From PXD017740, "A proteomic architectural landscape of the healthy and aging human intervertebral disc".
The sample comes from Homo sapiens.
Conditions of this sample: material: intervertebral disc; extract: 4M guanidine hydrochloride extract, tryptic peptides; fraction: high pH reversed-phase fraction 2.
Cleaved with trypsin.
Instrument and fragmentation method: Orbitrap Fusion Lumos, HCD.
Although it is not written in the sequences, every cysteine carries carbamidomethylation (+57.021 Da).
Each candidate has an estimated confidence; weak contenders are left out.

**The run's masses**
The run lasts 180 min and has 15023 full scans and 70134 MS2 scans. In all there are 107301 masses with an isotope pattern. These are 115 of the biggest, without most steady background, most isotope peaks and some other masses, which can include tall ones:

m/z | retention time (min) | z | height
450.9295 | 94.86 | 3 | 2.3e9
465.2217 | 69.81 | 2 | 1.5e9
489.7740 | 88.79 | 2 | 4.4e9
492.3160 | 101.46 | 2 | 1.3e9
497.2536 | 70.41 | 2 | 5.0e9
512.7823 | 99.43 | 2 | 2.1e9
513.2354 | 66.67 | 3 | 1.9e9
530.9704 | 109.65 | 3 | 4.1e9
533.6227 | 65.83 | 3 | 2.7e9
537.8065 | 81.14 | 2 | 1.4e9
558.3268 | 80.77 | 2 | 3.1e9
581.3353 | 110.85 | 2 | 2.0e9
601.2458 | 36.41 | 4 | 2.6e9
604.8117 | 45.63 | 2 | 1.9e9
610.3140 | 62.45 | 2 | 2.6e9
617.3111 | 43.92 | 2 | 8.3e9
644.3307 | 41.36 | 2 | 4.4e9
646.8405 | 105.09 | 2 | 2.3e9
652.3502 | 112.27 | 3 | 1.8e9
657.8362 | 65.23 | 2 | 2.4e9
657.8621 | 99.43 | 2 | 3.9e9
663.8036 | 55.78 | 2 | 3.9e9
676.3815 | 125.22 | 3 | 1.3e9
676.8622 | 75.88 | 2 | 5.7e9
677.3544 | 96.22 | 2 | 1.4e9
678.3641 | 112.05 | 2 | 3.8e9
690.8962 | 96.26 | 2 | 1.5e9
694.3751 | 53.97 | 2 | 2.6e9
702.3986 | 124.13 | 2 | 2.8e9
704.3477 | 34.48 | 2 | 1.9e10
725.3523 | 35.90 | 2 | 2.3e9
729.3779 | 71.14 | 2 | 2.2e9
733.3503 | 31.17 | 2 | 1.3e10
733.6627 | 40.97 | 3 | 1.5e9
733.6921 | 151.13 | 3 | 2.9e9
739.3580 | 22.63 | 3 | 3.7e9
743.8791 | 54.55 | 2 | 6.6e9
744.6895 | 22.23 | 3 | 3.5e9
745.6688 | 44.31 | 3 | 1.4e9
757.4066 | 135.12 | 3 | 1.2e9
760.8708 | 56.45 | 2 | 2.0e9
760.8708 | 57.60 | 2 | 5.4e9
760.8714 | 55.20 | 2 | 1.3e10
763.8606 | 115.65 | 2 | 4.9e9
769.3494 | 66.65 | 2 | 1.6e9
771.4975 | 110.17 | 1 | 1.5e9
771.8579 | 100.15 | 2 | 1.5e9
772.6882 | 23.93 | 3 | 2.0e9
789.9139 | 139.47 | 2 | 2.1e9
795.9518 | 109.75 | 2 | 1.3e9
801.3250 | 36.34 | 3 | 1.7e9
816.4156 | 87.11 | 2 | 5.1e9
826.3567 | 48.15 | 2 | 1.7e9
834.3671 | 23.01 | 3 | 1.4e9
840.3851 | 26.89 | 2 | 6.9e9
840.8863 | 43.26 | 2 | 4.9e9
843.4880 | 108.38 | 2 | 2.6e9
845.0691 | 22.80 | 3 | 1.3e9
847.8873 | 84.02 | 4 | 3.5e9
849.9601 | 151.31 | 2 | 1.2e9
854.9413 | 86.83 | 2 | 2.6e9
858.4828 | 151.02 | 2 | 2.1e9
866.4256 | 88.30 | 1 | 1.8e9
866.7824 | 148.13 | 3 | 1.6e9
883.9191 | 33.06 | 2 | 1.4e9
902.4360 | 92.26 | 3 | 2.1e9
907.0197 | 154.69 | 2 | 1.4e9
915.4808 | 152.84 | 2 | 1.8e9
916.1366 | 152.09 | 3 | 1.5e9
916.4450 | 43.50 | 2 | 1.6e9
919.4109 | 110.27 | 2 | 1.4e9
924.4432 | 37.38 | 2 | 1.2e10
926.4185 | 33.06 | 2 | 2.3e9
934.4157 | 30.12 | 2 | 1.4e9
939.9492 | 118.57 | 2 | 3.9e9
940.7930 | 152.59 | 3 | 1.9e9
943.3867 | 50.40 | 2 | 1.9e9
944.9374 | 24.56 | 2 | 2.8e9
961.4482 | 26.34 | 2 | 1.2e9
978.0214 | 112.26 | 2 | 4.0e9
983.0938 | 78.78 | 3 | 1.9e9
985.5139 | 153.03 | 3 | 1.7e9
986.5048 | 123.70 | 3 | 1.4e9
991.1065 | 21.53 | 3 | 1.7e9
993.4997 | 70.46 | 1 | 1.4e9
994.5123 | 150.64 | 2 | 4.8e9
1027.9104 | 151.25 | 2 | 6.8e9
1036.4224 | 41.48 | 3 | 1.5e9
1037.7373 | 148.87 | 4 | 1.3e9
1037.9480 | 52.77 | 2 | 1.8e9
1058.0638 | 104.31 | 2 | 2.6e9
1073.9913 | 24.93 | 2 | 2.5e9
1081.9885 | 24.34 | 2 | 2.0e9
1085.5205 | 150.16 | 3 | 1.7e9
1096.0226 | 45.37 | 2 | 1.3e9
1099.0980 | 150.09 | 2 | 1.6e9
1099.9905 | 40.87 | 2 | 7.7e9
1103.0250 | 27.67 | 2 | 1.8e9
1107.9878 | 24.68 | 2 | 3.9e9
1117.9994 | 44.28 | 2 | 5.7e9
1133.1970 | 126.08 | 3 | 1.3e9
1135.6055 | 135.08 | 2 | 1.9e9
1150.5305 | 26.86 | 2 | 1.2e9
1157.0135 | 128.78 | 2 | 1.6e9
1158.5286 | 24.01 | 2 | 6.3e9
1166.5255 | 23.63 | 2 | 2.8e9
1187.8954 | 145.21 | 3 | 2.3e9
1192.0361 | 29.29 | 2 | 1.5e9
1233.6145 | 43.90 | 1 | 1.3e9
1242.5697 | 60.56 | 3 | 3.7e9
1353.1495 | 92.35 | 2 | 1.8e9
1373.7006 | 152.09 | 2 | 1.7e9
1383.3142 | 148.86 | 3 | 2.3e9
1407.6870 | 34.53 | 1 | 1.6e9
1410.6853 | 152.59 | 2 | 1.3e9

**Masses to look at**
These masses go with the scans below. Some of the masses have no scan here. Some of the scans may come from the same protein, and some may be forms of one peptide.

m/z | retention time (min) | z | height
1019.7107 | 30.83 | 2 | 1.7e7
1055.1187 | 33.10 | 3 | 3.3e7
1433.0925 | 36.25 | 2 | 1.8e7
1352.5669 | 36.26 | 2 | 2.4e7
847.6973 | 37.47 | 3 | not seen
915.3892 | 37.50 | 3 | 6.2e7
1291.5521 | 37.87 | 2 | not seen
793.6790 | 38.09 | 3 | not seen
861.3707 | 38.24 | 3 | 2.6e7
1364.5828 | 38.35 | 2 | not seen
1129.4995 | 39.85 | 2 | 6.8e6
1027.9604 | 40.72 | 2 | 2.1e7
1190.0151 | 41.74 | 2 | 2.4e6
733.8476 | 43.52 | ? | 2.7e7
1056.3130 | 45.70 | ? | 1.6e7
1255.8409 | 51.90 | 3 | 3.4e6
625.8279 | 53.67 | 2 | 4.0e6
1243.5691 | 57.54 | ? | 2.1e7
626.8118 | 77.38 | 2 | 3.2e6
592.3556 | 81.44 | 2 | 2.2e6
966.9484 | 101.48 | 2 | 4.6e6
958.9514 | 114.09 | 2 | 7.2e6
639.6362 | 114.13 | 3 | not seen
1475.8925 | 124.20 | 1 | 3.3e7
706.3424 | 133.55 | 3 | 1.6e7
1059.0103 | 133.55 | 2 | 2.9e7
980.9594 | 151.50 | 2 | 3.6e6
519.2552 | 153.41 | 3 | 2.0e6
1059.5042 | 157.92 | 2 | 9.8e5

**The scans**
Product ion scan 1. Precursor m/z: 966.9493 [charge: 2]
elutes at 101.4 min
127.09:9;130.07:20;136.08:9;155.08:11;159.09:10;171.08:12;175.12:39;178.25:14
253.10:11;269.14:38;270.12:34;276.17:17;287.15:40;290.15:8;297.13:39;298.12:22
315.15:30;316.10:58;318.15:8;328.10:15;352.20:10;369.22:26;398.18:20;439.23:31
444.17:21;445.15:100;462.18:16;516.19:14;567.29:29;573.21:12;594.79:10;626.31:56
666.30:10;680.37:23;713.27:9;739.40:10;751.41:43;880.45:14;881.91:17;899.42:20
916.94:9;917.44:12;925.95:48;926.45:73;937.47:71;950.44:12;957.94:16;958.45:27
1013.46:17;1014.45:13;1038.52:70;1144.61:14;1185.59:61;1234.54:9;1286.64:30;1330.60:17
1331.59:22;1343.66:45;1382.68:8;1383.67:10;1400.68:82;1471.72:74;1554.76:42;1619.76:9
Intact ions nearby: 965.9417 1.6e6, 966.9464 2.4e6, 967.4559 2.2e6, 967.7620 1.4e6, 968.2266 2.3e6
Interpretation: QWM[+15.9949]AGGTFTGEALQYTR
ID confidence: 99%
Could also be: none found
Ions assigned: b3-NH3 = 445.15; y13 = 1400.68; y14 = 1471.72; y8 = 937.47; y9 = 1038.52; y10 = 1185.59; y12 = 1343.66; y6 = 751.41; y15-CH4SO = 1554.76; a2 = 287.15; y1 = 175.12; b2-H2O = 297.13; y3 = 439.23; b2 = 315.15; y11 = 1286.64; y4 = 567.29; prec-H2O 2+ isotope = 958.45; y5 = 680.37; b2-NH3 = 298.12; b3-H2O = 444.17; b3-CH4SO = 398.18; y2 = 276.17; b3 = 462.18; prec-H2O 2+ = 957.94; y7 = 880.45; b4-NH3 = 516.19; b5-NH3 = 573.21; imm. W = 159.09; y13-H2O isotope = 1383.67; imm. Y = 136.08; y13-H2O = 1382.68

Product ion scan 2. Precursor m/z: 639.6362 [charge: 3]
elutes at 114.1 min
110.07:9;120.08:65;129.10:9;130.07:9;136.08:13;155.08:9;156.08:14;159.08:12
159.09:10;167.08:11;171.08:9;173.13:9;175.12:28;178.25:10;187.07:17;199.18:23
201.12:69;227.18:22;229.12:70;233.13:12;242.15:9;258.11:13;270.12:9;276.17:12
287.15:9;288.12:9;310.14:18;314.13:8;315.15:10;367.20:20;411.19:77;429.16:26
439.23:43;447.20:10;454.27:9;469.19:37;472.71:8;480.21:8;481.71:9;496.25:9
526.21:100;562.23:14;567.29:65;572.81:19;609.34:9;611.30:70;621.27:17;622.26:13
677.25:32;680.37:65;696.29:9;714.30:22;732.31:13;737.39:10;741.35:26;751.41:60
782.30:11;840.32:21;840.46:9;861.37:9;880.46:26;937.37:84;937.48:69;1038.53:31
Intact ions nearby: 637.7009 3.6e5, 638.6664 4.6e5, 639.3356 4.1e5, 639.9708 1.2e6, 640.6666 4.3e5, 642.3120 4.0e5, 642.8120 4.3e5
Compared with scan 1, this peptide measures about 16.00 Da lighter. The peaks in common include that scan's y2, y3, y4, y5, y6, y7, y8 and y9.
Interpretation: QWMAGGTFTGEALQYTR
ID confidence: 99%
Could also be: none found
Ions assigned: y8 = 937.48; y5 = 680.37; y4 = 567.29; imm. F = 120.08; y6 = 751.41; y3 = 439.23; y9 = 1038.53; y1 = 175.12; b3-NH3 = 429.16; y7 = 880.46; b7-H2O = 714.30; GEA internal = 258.11; b7 = 732.31; imm. Y = 136.08; y2 = 276.17; imm. W = 159.09; b2 = 315.15; TGE internal = 288.12; a2 = 287.15; b8-H2O = 861.37

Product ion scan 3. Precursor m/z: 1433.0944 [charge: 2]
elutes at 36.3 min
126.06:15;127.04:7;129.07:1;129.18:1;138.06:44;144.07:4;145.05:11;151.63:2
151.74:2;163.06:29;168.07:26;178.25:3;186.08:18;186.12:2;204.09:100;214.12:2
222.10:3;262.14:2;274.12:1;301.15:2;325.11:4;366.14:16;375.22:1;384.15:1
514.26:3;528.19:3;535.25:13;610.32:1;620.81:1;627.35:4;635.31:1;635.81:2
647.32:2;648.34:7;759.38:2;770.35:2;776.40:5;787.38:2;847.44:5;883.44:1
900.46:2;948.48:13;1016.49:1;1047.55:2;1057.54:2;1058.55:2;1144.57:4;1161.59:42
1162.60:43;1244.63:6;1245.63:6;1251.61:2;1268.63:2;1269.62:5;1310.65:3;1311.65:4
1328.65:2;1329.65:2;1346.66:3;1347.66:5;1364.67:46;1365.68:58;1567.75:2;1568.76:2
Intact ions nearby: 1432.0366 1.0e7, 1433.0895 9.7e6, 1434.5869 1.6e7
Interpretation: N[+1702.5813]VTAQICIDK as its M+1 isotope
ID confidence: 90%
Could also be: none found
Ions assigned: HexNAc = 204.09; Y1 isotope = 1365.68; Y1 = 1364.67; HexNAc fragment = 138.06; Y0 isotope = 1162.60; Y0 = 1161.59; HexNAc-2H2O = 168.07; HexNAc-H2O = 186.08; HexHexNAc = 366.14; y4 = 535.25; y8 = 948.48; y5 = 648.34; y6 = 776.40; y7 = 847.44; b6 = 627.35; HexNAc fragment = 144.07; Hex2HexNAc = 528.19; b5 = 514.26; y2 = 262.14; Y2 isotope = 1568.76; TAQ internal = 301.15; b2 = 214.12; b7 = 787.38; y6-NH3 = 759.38; b8 = 900.46; b7-NH3 = 770.35; Y2 = 1567.75; a2 = 186.12; y9 = 1047.55; b6-NH3 = 610.32; b8-NH3 = 883.44; IC internal = 274.12; y3 = 375.22

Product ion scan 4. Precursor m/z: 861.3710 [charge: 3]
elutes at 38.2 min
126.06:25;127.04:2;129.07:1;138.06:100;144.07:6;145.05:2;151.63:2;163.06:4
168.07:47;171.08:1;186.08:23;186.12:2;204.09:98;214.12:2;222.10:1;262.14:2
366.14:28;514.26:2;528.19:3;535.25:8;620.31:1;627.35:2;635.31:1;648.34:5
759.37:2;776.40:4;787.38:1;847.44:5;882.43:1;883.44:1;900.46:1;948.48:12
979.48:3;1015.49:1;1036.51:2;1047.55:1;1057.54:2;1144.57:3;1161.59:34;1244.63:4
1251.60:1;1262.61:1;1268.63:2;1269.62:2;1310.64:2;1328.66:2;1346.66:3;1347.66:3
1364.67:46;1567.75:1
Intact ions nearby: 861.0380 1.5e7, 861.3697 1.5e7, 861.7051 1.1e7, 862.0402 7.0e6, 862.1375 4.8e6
Interpretation: N[+1419.5022]VTAQICIDK as its M+1 isotope
ID confidence: 90%
Could also be: none found
Ions assigned: HexNAc fragment = 138.06; HexNAc = 204.09; HexNAc-2H2O = 168.07; Y1 = 1364.67; Y0 = 1161.59; HexHexNAc = 366.14; HexNAc-H2O = 186.08; y8 = 948.48; y4 = 535.25; HexNAc fragment = 144.07; y5 = 648.34; y7 = 847.44; y6 = 776.40; Hex2HexNAc = 528.19; b6 = 627.35; b2 = 214.12; b5 = 514.26; y2 = 262.14; y6-NH3 = 759.37; a2 = 186.12; y9 = 1047.55; b8-NH3 = 883.44; Y2 = 1567.75; b7 = 787.38; b8 = 900.46; b9 = 1015.49

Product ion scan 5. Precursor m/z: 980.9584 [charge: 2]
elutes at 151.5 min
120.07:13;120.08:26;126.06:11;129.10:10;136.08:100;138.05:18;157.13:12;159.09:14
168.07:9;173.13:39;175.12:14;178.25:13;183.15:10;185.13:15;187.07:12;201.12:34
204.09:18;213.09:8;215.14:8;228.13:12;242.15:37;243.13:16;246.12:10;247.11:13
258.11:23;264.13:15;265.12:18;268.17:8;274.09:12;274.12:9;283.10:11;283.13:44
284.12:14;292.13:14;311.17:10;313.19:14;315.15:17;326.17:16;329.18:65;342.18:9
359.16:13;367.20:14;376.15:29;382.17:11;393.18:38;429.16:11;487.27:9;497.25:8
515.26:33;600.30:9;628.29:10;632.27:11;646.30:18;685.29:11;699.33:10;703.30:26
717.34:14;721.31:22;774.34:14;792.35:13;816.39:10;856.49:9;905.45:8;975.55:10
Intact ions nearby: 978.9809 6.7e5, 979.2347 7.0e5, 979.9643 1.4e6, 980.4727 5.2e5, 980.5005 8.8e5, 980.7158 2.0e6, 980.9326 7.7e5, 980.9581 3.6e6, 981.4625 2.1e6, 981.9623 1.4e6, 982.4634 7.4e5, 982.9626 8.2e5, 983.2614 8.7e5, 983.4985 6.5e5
Interpretation: SLQWMAGGTFTGEALQYT
ID confidence: 90%
Could also be: none found
Ions assigned: imm. Y = 136.08; b3 = 329.18; y2 = 283.13; a2 = 173.13; y3-H2O = 393.18; LQ internal = 242.15; b2 = 201.12; b4 = 515.26; imm. F = 120.08; GEA internal = 258.11; b5 = 646.30; y2-H2O = 265.12; QW internal = 315.15; AL internal = 185.13; QY-CO internal = 264.13; b6 = 717.34; ALQ internal = 313.19; QY internal = 292.13; imm. W = 159.09; y1 = 120.07; TGEA internal = 359.16; AL-CO internal = 157.13; GE internal = 187.07; b3-H2O = 311.17; b5-H2O = 628.29; b6-H2O = 699.33; a4 = 487.27; b4-H2O = 497.25

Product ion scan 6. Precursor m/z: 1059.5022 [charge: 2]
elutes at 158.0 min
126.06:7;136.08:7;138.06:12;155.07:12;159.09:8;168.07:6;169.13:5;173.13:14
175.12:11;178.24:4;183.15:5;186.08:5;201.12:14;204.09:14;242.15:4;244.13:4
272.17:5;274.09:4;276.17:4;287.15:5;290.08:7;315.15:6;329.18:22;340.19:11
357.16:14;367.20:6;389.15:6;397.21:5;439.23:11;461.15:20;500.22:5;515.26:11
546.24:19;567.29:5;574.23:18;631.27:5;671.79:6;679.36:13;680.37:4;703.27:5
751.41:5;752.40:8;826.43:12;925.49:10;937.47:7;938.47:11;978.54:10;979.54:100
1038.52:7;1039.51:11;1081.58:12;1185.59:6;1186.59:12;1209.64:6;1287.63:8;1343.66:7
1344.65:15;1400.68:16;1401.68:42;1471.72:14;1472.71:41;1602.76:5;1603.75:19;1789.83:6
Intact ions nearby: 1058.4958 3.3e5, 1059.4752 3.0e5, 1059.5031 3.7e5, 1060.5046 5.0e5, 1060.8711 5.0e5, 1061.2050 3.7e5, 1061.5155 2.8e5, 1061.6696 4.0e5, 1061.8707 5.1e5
Interpretation: unidentified

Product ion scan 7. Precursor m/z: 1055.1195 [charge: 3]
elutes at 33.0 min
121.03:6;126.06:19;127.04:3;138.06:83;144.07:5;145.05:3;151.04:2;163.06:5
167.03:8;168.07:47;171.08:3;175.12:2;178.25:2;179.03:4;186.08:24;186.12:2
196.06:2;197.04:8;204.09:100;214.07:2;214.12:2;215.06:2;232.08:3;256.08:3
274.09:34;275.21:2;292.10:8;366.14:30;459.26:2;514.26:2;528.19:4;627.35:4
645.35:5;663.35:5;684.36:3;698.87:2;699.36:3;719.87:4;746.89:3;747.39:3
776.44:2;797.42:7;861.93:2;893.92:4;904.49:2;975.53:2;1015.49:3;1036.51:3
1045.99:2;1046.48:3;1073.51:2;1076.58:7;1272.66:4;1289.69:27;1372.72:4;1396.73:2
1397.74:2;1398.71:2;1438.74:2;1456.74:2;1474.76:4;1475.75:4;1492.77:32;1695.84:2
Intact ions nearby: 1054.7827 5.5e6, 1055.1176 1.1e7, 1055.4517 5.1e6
Interpretation: N[+1872.6505]VTAQICIDKK as its M+1 isotope
ID confidence: 90%
Could also be: none found
Ions assigned: HexNAc = 204.09; HexNAc fragment = 138.06; HexNAc-2H2O = 168.07; NeuAc-H2O = 274.09; Y1 = 1492.77; HexHexNAc = 366.14; Y0 = 1289.69; HexNAc-H2O = 186.08; NeuAc = 292.10; y9 = 1076.58; HexNAc fragment = 144.07; y5 = 663.35; b6 = 627.35; Hex2HexNAc = 528.19; b9 = 1015.49; Y1 2+ isotope = 747.39; Y1 2+ = 746.89; y6 = 776.44; y8 = 975.53; y2 = 275.21; y7 = 904.49; a2 = 186.12; b2 = 214.12; Y2 = 1695.84; b5 = 514.26

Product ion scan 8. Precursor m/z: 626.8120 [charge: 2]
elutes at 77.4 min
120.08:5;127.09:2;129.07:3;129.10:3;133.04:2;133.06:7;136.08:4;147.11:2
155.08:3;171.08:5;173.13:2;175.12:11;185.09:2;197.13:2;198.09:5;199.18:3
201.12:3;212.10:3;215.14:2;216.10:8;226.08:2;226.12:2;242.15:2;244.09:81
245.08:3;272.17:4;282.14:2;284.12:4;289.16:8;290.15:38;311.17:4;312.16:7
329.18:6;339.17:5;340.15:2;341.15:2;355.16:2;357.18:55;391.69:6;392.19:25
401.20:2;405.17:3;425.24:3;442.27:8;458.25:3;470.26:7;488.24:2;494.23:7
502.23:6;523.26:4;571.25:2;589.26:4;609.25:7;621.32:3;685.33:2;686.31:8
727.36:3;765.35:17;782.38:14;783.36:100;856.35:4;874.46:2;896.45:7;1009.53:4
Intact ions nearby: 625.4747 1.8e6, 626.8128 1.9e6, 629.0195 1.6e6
Interpretation: DQLLPPSPN[+0.9840]N[+0.9840]R
ID confidence: 99%
Could also be: none found
Ions assigned: y7 = 783.36; b2 = 244.09; b3 = 357.18; y2 = 290.15; y7 2+ = 392.19; y7-H2O = 765.35; y1 = 175.12; y6 = 686.31; a2 = 216.10; a4 = 442.27; y8 = 896.45; PPSPN[+0.9840]N[+0.9840] internal = 609.25; PPSPN[+0.9840] internal = 494.23; b4 = 470.26; a3 = 329.18; y4 = 502.23; b3-H2O = 339.17; y5 = 589.26; y9 = 1009.53; y3 = 405.17; b2-H2O = 226.08; b3-NH3 = 340.15; QL internal = 242.15; PS internal = 185.09; PPS internal = 282.14; y5-H2O = 571.25

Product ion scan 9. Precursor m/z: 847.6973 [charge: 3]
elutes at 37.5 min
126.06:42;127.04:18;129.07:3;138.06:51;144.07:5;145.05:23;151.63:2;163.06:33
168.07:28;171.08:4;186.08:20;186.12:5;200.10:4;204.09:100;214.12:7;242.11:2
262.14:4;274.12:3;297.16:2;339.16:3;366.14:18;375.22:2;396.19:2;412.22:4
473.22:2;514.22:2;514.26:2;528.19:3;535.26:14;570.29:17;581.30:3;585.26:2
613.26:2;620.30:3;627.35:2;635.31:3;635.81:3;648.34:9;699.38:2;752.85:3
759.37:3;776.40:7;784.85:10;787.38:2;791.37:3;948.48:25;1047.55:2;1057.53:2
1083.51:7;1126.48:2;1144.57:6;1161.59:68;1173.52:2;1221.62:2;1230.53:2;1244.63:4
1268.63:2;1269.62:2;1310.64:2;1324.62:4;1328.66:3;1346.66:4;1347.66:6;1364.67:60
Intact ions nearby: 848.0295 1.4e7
Interpretation: N[+1378.4757]VTAQICIDK as its M+1 isotope
ID confidence: 90%
Could also be: none found
Ions assigned: HexNAc = 204.09; Y0 = 1161.59; Y1 = 1364.67; HexNAc fragment = 138.06; HexNAc-2H2O = 168.07; y8 = 948.48; HexNAc-H2O = 186.08; HexHexNAc = 366.14; y4 = 535.26; y5 = 648.34; y6 = 776.40; b2 = 214.12; a2 = 186.12; HexNAc fragment = 144.07; AQ internal = 200.10; y2 = 262.14; Hex2HexNAc = 528.19; IC internal = 274.12; Y0 2+ = 581.30; y6-NH3 = 759.37; y3 = 375.22; y9 = 1047.55; b3-H2O = 297.16; b7 = 787.38; b6 = 627.35; AQIC internal = 473.22; b5 = 514.26

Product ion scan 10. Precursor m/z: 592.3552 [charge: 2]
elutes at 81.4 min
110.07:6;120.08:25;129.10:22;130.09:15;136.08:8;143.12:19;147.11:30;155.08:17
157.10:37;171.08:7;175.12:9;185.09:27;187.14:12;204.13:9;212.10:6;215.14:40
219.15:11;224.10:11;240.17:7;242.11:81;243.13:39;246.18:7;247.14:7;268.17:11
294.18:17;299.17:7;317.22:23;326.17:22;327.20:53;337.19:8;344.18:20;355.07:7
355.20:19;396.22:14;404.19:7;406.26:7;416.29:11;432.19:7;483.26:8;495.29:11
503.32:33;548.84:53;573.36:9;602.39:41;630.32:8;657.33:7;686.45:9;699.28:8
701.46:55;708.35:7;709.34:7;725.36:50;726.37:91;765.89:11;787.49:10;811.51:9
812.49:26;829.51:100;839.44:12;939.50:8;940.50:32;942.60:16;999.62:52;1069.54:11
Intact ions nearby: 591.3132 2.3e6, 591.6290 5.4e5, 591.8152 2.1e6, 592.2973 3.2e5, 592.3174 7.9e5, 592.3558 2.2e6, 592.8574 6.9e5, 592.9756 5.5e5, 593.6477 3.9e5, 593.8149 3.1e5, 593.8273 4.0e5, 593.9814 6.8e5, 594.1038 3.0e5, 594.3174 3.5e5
Interpretation: SPGIQVVSVGIK
ID confidence: 99%
Could also be: none found
Ions assigned: y8 = 829.51; b3 = 242.11; y7 = 701.46; a4 = 327.20; y11 2+ = 548.84; y10 = 999.62; y6 = 602.39; a2 = 157.10; y5 = 503.32; y1 = 147.11; b2 = 185.09; y8-NH3 = 812.49; y3 = 317.22; y1-H2O = 129.10; b4 = 355.20; PG internal = 155.08; y9 = 942.60; y1-NH3 = 130.09; PGIQ internal = 396.22; PGI internal = 268.17; y4 = 416.29; PGIQV internal = 495.29; b3-H2O = 224.10; y8-H2O = 811.51; b4-H2O = 337.19; b5 = 483.26; GIQ internal = 299.17; y8-H2O 2+ = 406.26

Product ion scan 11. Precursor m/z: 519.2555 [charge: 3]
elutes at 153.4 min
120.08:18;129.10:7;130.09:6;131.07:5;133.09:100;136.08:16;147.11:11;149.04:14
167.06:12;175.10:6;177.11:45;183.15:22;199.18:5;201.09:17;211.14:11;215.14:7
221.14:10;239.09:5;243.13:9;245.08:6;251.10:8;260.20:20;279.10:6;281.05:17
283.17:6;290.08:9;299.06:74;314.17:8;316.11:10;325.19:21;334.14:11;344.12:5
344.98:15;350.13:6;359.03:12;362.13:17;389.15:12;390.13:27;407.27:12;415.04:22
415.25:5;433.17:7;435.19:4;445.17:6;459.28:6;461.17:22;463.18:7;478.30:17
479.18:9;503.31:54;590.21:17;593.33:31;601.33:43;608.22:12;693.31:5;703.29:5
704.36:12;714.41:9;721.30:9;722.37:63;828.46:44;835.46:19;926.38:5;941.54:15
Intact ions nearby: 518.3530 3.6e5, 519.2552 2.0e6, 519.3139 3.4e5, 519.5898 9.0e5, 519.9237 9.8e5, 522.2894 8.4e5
Interpretation: EN[+0.9840]YAELLEDAFLK
ID confidence: 98%
Could also be: none found
Ions assigned: y6 = 722.37; y5 = 593.33; b3-H2O = 390.13; b4-H2O = 461.17; y2 = 260.20; y7 = 835.46; imm. F = 120.08; y4 = 478.30; b5-H2O = 590.21; imm. Y = 136.08; y6-H2O = 704.36; b5 = 608.22; y3 = 407.27; DAF internal = 334.14; y1 = 147.11; EDA internal = 316.11; b4 = 479.18; b6 = 721.30; AEL internal = 314.17; y1-H2O = 129.10; EDAF internal = 463.18; y1-NH3 = 130.09; b2 = 245.08; N[+0.9840]YA internal = 350.13; a6 = 693.31; b6-H2O = 703.29

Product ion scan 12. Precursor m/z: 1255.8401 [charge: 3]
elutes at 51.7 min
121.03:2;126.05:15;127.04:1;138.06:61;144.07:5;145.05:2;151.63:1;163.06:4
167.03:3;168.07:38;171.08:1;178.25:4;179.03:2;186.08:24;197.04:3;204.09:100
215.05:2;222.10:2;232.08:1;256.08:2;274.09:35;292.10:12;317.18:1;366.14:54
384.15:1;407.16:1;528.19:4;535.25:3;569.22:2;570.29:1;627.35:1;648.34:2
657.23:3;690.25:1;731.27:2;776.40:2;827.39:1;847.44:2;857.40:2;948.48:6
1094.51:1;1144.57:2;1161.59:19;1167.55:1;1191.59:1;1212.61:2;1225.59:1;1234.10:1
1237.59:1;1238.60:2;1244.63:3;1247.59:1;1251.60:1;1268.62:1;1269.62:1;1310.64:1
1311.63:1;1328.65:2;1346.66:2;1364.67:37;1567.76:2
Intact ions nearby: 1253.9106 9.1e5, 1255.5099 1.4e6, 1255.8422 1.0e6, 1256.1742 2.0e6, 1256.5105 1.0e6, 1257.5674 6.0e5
Interpretation: N[+2602.9149]VTAQICIDK as its M+1 isotope
ID confidence: 90%
Could also be: none found
Ions assigned: HexNAc = 204.09; HexNAc fragment = 138.06; HexHexNAc = 366.14; HexNAc-2H2O = 168.07; Y1 = 1364.67; NeuAc-H2O = 274.09; HexNAc-H2O = 186.08; Y0 = 1161.59; NeuAc = 292.10; y8 = 948.48; HexNAc fragment = 144.07; Hex2HexNAc = 528.19; y4 = 535.25; HexHexNAcNeuAc = 657.23; y5 = 648.34; y7 = 847.44; Y2 = 1567.76; y6 = 776.40; b6 = 627.35

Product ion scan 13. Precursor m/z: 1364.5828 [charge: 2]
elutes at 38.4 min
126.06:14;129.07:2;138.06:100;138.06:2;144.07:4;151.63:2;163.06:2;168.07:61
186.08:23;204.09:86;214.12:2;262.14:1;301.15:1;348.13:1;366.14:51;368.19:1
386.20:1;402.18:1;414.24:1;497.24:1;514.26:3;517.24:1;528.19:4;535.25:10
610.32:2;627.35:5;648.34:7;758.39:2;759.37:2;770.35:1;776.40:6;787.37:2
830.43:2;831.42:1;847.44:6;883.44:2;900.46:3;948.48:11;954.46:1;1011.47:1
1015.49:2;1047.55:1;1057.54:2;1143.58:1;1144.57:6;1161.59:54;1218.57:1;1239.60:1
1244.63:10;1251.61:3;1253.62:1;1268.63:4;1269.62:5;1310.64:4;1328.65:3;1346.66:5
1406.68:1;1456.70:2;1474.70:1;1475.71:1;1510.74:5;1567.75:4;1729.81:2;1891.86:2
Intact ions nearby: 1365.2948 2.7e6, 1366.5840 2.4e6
Interpretation: N[+1565.5601]VTAQICIDK as its M+1 isotope
ID confidence: 90%
Could also be: none found
Ions assigned: HexNAc fragment = 138.06; HexNAc = 204.09; HexNAc-2H2O = 168.07; Y0 = 1161.59; HexHexNAc = 366.14; HexNAc-H2O = 186.08; y8 = 948.48; y4 = 535.25; y5 = 648.34; y6 = 776.40; y7 = 847.44; b6 = 627.35; Y1+Fuc = 1510.74; HexNAc fragment = 144.07; Hex2HexNAc = 528.19; Y2 = 1567.75; b8 = 900.46; b5 = 514.26; b7 = 787.37; b9 = 1015.49; y6-NH3 = 759.37; b8-NH3 = 883.44; b6-NH3 = 610.32; y6-H2O = 758.39; b2 = 214.12; Y3 = 1729.81; Y4 = 1891.86; b7-NH3 = 770.35; TAQ internal = 301.15; y9 = 1047.55; y2 = 262.14; b4 = 386.20; b4-H2O = 368.19; TAQI internal = 414.24; QIC internal = 402.18; y4-H2O = 517.24; b5-NH3 = 497.24

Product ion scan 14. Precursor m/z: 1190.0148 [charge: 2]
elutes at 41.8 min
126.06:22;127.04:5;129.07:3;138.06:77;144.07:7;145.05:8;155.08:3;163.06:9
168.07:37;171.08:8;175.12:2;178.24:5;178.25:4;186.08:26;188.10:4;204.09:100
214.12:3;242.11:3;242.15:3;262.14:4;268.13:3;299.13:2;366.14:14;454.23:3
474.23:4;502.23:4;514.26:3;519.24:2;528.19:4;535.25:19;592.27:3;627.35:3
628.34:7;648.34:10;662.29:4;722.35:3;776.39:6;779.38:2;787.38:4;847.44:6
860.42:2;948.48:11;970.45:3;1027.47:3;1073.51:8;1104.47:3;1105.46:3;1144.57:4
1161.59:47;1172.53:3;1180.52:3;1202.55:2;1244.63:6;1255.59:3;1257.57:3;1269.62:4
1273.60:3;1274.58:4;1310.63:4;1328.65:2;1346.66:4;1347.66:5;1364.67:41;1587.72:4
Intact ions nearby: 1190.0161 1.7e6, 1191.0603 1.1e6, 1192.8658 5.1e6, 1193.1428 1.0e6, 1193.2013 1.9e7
Interpretation: N[+1216.4229]VTAQICIDK as its M+1 isotope
ID confidence: 90%
Could also be: none found
Ions assigned: HexNAc = 204.09; HexNAc fragment = 138.06; Y0 = 1161.59; Y1 = 1364.67; HexNAc-2H2O = 168.07; HexNAc-H2O = 186.08; y4 = 535.25; HexHexNAc = 366.14; y8 = 948.48; y5 = 648.34; HexNAc fragment = 144.07; y7 = 847.44; y6 = 776.39; Hex2HexNAc = 528.19; y2 = 262.14; b7 = 787.38; b6 = 627.35; b5 = 514.26; Y5 2+ = 1027.47; b2 = 214.12; QI internal = 242.15

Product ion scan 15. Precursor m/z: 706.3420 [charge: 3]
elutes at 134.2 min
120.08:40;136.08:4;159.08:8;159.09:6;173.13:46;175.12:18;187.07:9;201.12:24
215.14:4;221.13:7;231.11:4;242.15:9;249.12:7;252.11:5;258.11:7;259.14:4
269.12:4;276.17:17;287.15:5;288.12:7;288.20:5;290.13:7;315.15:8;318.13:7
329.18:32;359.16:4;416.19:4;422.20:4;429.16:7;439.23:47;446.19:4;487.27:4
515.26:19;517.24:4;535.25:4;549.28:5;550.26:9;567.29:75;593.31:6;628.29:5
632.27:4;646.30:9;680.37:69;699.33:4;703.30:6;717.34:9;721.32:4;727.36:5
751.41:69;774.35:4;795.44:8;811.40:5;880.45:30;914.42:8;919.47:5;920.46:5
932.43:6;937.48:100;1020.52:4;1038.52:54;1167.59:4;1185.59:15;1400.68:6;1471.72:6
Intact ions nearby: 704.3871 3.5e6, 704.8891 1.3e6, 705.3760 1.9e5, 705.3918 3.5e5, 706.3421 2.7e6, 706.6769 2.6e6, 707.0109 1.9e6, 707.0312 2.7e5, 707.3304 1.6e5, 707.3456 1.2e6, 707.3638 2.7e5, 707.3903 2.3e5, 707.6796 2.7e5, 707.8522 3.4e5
Relative to scan 5, the neutral mass is about 156.10 Da heavier. The peaks in common include scan 5's b2, b3, b4, b5 and b6. Shifted by that mass: that scan's y1 to 276.17 (y2 here), y2 to 439.23 (y3 here).
Interpretation: SLQWMAGGTFTGEALQYTR
ID confidence: 99%
Could also be: none found
Ions assigned: y8 = 937.48; y4 = 567.29; y6 = 751.41; y5 = 680.37; y9 = 1038.52; y3 = 439.23; a2 = 173.13; imm. F = 120.08; b3 = 329.18; y7 = 880.45; b2 = 201.12; b4 = 515.26; y1 = 175.12; y2 = 276.17; y10 = 1185.59; GE internal = 187.07; y4-NH3 = 550.26; b5 = 646.30; b6 = 717.34; LQ internal = 242.15; GT internal = 159.08; b9-H2O = 914.42; QW internal = 315.15; TF-CO internal = 221.13; GEA internal = 258.11; TGE internal = 288.12; WM-CO internal = 290.13; TF internal = 249.12; WM internal = 318.13; y13 = 1400.68; imm. W = 159.09; y14 = 1471.72; b9 = 932.43; QW-CO internal = 287.15; y4-H2O = 549.28; b5-H2O = 628.29; y8-NH3 = 920.46; y14-H2O 2+ = 727.36; y10-H2O = 1167.59; y3-NH3 = 422.20; y2-NH3 = 259.14; imm. Y = 136.08; TGEA internal = 359.16; QWM internal = 446.19; b6-H2O = 699.33; a4 = 487.27; TF-H2O internal = 231.11

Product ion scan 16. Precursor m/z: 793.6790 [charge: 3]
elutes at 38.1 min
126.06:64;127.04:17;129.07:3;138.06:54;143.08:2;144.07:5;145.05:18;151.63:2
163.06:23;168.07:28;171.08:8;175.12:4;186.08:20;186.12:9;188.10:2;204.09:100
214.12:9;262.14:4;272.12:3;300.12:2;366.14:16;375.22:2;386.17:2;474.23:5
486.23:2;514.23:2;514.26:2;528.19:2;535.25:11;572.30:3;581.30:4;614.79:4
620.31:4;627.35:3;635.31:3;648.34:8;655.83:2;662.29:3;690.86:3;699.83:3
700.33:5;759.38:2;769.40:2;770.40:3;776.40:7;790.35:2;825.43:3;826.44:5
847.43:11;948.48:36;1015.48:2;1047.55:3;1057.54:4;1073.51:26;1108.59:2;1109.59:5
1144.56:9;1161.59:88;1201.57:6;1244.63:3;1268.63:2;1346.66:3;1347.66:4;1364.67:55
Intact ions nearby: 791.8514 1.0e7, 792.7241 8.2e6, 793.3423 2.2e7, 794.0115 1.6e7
Interpretation: N[+1216.4229]VTAQICIDK as its M+1 isotope
ID confidence: 90%
Could also be: none found
Ions assigned: HexNAc = 204.09; Y0 = 1161.59; Y1 = 1364.67; HexNAc fragment = 138.06; y8 = 948.48; HexNAc-2H2O = 168.07; HexNAc-H2O = 186.08; HexHexNAc = 366.14; y4 = 535.25; y7 = 847.43; a2 = 186.12; b2 = 214.12; y5 = 648.34; y6 = 776.40; HexNAc fragment = 144.07; y2 = 262.14; Y0 2+ = 581.30; y9 = 1047.55; b6 = 627.35; Hex2HexNAc = 528.19; b5 = 514.26; b9 = 1015.48; y6-NH3 = 759.38; y3 = 375.22

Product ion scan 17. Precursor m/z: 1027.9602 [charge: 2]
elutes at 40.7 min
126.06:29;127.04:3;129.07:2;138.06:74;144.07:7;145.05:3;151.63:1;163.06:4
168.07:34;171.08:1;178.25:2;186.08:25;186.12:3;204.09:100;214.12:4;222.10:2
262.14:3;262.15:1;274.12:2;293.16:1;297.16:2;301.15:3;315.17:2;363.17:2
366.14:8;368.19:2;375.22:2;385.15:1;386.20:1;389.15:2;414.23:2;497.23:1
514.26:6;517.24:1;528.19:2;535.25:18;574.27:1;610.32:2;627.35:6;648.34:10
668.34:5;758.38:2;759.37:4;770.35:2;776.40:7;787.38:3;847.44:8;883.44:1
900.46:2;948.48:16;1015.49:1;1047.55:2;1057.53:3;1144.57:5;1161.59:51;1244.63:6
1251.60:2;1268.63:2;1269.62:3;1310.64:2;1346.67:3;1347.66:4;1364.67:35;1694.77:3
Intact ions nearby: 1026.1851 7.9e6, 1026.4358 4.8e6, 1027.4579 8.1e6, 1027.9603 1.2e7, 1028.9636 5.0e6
Interpretation: N[+892.3172]VTAQICIDK as its M+1 isotope
ID confidence: 90%
Could also be: none found
Ions assigned: HexNAc = 204.09; HexNAc fragment = 138.06; Y0 = 1161.59; Y1 = 1364.67; HexNAc-2H2O = 168.07; HexNAc-H2O = 186.08; y4 = 535.25; y8 = 948.48; y5 = 648.34; y7 = 847.44; HexHexNAc = 366.14; HexNAc fragment = 144.07; y6 = 776.40; b5 = 514.26; b6 = 627.35; b2 = 214.12; y6-NH3 = 759.37; TAQ internal = 301.15; y2 = 262.14; a2 = 186.12; b7 = 787.38; b4-H2O = 368.19; IC internal = 274.12; b8 = 900.46; y9 = 1047.55; Hex2HexNAc = 528.19; b6-NH3 = 610.32; TAQI internal = 414.23; b7-NH3 = 770.35; b3 = 315.17; y3 = 375.22; CID internal = 389.15; b3-H2O = 297.16; y6-H2O = 758.38; y4-H2O = 517.24; b5-NH3 = 497.23; b4 = 386.20; b9 = 1015.49; b8-NH3 = 883.44

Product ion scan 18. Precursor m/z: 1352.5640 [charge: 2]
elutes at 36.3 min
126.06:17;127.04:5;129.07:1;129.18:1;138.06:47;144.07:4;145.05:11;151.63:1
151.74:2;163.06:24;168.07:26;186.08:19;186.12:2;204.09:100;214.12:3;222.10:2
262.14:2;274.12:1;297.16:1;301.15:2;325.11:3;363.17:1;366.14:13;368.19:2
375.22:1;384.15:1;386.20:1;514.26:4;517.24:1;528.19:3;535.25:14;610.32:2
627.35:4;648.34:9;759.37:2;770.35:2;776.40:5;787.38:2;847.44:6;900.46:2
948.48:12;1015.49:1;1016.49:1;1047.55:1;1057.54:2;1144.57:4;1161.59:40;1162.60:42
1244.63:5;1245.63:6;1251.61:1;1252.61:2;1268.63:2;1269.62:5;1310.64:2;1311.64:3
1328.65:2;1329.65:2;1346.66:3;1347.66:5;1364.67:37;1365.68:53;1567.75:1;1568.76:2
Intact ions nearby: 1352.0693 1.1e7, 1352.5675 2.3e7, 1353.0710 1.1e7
Interpretation: N[+1540.5285]VTAQICIDK as its M+2 isotope
ID confidence: 90%
Could also be: none found
Ions assigned: HexNAc = 204.09; Y1 isotope = 1365.68; HexNAc fragment = 138.06; Y0 isotope = 1162.60; Y0 = 1161.59; Y1 = 1364.67; HexNAc-2H2O = 168.07; HexNAc-H2O = 186.08; y4 = 535.25; HexHexNAc = 366.14; y8 = 948.48; y5 = 648.34; y7 = 847.44; y6 = 776.40; b6 = 627.35; HexNAc fragment = 144.07; b5 = 514.26; b2 = 214.12; Hex2HexNAc = 528.19; b7 = 787.38; y2 = 262.14; y6-NH3 = 759.37; Y2 isotope = 1568.76; TAQ internal = 301.15; a2 = 186.12; b4-H2O = 368.19; b8 = 900.46; b7-NH3 = 770.35; b6-NH3 = 610.32; y9 = 1047.55; y3 = 375.22; b9 isotope = 1016.49; Y2 = 1567.75; IC internal = 274.12; b4 = 386.20; b9 = 1015.49; b3-H2O = 297.16; y4-H2O = 517.24

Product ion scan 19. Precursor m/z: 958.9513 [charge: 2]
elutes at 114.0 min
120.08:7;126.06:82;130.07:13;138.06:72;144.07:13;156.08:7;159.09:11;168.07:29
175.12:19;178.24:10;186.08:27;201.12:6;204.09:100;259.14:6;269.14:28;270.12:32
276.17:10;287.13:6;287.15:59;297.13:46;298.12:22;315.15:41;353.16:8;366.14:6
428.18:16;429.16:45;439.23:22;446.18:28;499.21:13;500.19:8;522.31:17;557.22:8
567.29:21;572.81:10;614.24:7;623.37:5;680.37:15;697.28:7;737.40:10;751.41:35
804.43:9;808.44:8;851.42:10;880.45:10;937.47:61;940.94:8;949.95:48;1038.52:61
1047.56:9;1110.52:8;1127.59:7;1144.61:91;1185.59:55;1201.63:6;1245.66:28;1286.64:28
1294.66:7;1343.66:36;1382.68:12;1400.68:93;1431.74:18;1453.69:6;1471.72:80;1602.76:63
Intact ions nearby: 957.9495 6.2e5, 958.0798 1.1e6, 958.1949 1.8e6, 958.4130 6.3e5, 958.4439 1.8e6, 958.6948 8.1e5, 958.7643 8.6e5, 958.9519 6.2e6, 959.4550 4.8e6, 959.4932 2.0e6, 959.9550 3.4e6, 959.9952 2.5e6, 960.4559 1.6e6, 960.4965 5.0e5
The same neutral mass as scan 2, at another charge and at about the same time. Shared peaks include scan 2's y2, y3, y4, y5, y6, y7, y8 and y9.
Interpretation: QWMAGGTFTGEALQYTR
ID confidence: 99%
Could also be: none found
Ions assigned: y13 = 1400.68; y14 = 1471.72; y15 = 1602.76; y8 = 937.47; y9 = 1038.52; a2 = 287.15; y10 = 1185.59; prec-H2O 2+ = 949.95; b2-H2O = 297.13; b3-NH3 = 429.16; b2 = 315.15; y12 = 1343.66; y6 = 751.41; b3 = 446.18; y11 = 1286.64; b2-NH3 = 298.12; y3 = 439.23; y4 = 567.29; y1 = 175.12; b3-H2O = 428.18; y5 = 680.37; b4-H2O = 499.21; y13-H2O = 1382.68; imm. W = 159.09; y7 = 880.45; y2 = 276.17; b5-NH3 = 557.22; b4-NH3 = 500.19; imm. F = 120.08; b6-NH3 = 614.24; AGGT internal = 287.13; y14-H2O = 1453.69; y2-NH3 = 259.14

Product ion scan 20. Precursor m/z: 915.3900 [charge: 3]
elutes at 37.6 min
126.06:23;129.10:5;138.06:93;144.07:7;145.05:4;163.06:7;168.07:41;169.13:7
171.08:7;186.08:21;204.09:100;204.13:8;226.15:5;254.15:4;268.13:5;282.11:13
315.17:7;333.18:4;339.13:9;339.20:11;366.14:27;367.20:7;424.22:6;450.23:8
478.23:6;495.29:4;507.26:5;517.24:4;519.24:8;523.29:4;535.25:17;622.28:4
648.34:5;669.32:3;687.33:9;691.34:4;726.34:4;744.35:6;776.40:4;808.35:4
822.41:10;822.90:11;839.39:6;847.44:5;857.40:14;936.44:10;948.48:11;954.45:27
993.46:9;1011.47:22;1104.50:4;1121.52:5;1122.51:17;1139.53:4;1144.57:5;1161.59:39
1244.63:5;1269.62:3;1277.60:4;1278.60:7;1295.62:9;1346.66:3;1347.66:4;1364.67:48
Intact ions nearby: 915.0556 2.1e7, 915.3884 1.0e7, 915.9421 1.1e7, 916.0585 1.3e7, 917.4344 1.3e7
Interpretation: N[+1581.5551]VTAQICIDK as its M+1 isotope
ID confidence: 90%
Could also be: none found
Ions assigned: HexNAc = 204.09; HexNAc fragment = 138.06; Y1 = 1364.67; HexNAc-2H2O = 168.07; Y0 = 1161.59; HexHexNAc = 366.14; HexNAc-H2O = 186.08; y4 = 535.25; y8 = 948.48; b3 = 315.17; HexNAc fragment = 144.07; y7 2+ = 424.22; y1-H2O = 129.10; y4 2+ = 268.13; y5 = 648.34; y7 = 847.44; y4-H2O = 517.24; y6 = 776.40

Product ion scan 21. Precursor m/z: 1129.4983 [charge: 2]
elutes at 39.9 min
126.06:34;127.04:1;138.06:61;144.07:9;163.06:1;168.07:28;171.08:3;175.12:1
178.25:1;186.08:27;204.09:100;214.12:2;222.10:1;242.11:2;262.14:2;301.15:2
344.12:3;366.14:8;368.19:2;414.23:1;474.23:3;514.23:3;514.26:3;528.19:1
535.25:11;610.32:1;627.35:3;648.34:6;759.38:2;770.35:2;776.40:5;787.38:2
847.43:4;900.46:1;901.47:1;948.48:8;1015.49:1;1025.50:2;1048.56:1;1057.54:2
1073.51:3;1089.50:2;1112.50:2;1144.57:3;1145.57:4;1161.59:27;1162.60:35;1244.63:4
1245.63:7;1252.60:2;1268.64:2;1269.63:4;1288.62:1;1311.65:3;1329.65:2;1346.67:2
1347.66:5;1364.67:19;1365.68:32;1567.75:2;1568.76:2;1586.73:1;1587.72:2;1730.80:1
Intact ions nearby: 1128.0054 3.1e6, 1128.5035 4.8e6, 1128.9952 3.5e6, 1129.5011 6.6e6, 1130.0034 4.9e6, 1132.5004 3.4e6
Interpretation: N[+1095.3966]VTAQICIDK as its M+1 isotope
ID confidence: 90%
Could also be: none found
Ions assigned: HexNAc = 204.09; HexNAc fragment = 138.06; Y0 isotope = 1162.60; Y1 isotope = 1365.68; HexNAc-2H2O = 168.07; Y0 = 1161.59; HexNAc-H2O = 186.08; Y1 = 1364.67; y4 = 535.25; HexNAc fragment = 144.07; HexHexNAc = 366.14; y8 = 948.48; y5 = 648.34; y6 = 776.40; y7 = 847.43; b6 = 627.35; b5 = 514.26; b2 = 214.12; TAQ internal = 301.15; Y2 isotope = 1568.76; b7 = 787.38; y6-NH3 = 759.38; b4-H2O = 368.19; y2 = 262.14; b7-NH3 = 770.35; Y2 = 1567.75; b9 = 1015.49; b8 isotope = 901.47; TAQI internal = 414.23; b8 = 900.46; b6-NH3 = 610.32; Hex2HexNAc = 528.19

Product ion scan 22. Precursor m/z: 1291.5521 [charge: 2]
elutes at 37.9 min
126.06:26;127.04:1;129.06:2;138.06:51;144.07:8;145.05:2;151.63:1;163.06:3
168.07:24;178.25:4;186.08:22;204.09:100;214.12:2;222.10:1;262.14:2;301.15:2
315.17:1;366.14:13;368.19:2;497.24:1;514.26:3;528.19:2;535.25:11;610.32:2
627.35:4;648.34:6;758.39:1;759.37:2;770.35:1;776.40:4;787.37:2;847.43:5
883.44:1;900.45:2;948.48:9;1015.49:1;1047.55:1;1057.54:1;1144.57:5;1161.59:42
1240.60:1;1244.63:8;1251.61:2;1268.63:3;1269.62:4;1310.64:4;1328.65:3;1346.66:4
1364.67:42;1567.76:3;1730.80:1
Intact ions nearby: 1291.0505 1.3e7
Interpretation: N[+1419.5022]VTAQICIDK as its M+1 isotope
ID confidence: 90%
Could also be: none found
Ions assigned: HexNAc = 204.09; HexNAc fragment = 138.06; Y0 = 1161.59; Y1 = 1364.67; HexNAc-2H2O = 168.07; HexNAc-H2O = 186.08; HexHexNAc = 366.14; y4 = 535.25; y8 = 948.48; HexNAc fragment = 144.07; y5 = 648.34; y7 = 847.43; y6 = 776.40; b6 = 627.35; b5 = 514.26; Y2 = 1567.76; Hex2HexNAc = 528.19; b2 = 214.12; b7 = 787.37; y2 = 262.14; b8 = 900.45; TAQ internal = 301.15; b6-NH3 = 610.32; y6-NH3 = 759.37; b4-H2O = 368.19; y9 = 1047.55; b8-NH3 = 883.44; b5-NH3 = 497.24; y6-H2O = 758.39; b9 = 1015.49; b7-NH3 = 770.35; b3 = 315.17

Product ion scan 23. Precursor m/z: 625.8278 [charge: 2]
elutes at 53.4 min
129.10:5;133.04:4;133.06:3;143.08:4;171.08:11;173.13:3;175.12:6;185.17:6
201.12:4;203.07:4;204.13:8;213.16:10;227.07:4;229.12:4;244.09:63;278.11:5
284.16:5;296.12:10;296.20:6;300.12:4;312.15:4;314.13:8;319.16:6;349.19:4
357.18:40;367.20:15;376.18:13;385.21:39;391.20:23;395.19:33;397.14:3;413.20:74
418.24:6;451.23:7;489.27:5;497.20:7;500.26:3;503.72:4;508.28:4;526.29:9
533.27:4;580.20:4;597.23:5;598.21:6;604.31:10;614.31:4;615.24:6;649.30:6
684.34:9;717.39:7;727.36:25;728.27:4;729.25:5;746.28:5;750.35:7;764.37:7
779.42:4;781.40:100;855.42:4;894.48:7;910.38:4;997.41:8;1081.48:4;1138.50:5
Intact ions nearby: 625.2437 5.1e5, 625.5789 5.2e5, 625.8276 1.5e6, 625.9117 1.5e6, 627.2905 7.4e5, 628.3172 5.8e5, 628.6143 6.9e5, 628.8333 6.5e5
Compared with scan 8, the neutral mass is about 1.97 Da lighter. The peaks in common include that scan's b2, b3 and y1. Moved by the same mass, divided by the ion's charge: scan 8's y4 to 500.26, y6 to 684.34, y7 to 781.40, y7 2+ to 391.20, y8 to 894.48.
Interpretation: DQLLPPSPNNR
ID confidence: 99%
Could also be: none found
Ions assigned: y7 = 781.40; b2 = 244.09; b3 = 357.18; y7 2+ = 391.20; y6 = 684.34; y7-NH3 = 764.37; y8 = 894.48; y1 = 175.12; b2-NH3 = 227.07; y4 = 500.26

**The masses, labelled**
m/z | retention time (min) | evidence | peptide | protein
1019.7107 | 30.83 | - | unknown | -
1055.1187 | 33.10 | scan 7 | N[+1872.6505]VTAQICIDKK as its M+1 isotope | COL6A1
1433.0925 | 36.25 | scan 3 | N[+1702.5813]VTAQICIDK as its M+1 isotope | COL6A1
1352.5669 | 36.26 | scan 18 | N[+1540.5285]VTAQICIDK as its M+2 isotope | COL6A1
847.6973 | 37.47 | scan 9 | N[+1378.4757]VTAQICIDK as its M+1 isotope | COL6A1
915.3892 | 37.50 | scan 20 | N[+1581.5551]VTAQICIDK as its M+1 isotope | COL6A1
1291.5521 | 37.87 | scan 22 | N[+1419.5022]VTAQICIDK as its M+1 isotope | COL6A1
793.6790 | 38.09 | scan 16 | N[+1216.4229]VTAQICIDK as its M+1 isotope | COL6A1
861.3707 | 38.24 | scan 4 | N[+1419.5022]VTAQICIDK as its M+1 isotope | COL6A1
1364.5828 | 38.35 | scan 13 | N[+1565.5601]VTAQICIDK as its M+1 isotope | COL6A1
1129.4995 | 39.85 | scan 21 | N[+1095.3966]VTAQICIDK as its M+1 isotope | COL6A1
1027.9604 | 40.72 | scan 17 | N[+892.3172]VTAQICIDK as its M+1 isotope | COL6A1
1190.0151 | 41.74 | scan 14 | N[+1216.4229]VTAQICIDK as its M+1 isotope | COL6A1
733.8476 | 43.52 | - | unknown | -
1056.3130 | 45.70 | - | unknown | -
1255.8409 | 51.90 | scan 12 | N[+2602.9149]VTAQICIDK as its M+1 isotope | COL6A1
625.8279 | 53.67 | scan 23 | DQLLPPSPNNR | COL6A1
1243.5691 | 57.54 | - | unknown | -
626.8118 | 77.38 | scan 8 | DQLLPPSPN[+0.9840]N[+0.9840]R | COL6A1
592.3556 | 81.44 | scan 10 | SPGIQVVSVGIK | COL6A1
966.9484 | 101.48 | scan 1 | QWM[+15.9949]AGGTFTGEALQYTR | COL6A1
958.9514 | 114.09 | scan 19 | QWMAGGTFTGEALQYTR | COL6A1
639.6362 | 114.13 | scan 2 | QWMAGGTFTGEALQYTR | COL6A1
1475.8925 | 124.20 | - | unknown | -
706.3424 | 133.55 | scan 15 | SLQWMAGGTFTGEALQYTR | COL6A1
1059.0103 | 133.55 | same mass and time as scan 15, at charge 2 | SLQWMAGGTFTGEALQYTR | COL6A1
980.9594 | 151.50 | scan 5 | SLQWMAGGTFTGEALQYT | COL6A1
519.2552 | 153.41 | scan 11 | EN[+0.9840]YAELLEDAFLK | COL6A1
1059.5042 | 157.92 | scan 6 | unknown | -

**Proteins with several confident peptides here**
- Scans 1, 2, 3, 4, 5, 7, 8, 9, 10, 11, 12, 13, 14, 15, 16, 17, 18, 19, 20, 21, 22 and 23: 8 peptides of Collagen alpha-1(VI) chain (COL6A1, P12109). These scans cover residues 693-722, 746-757 and 791-814 of its 1028 residues.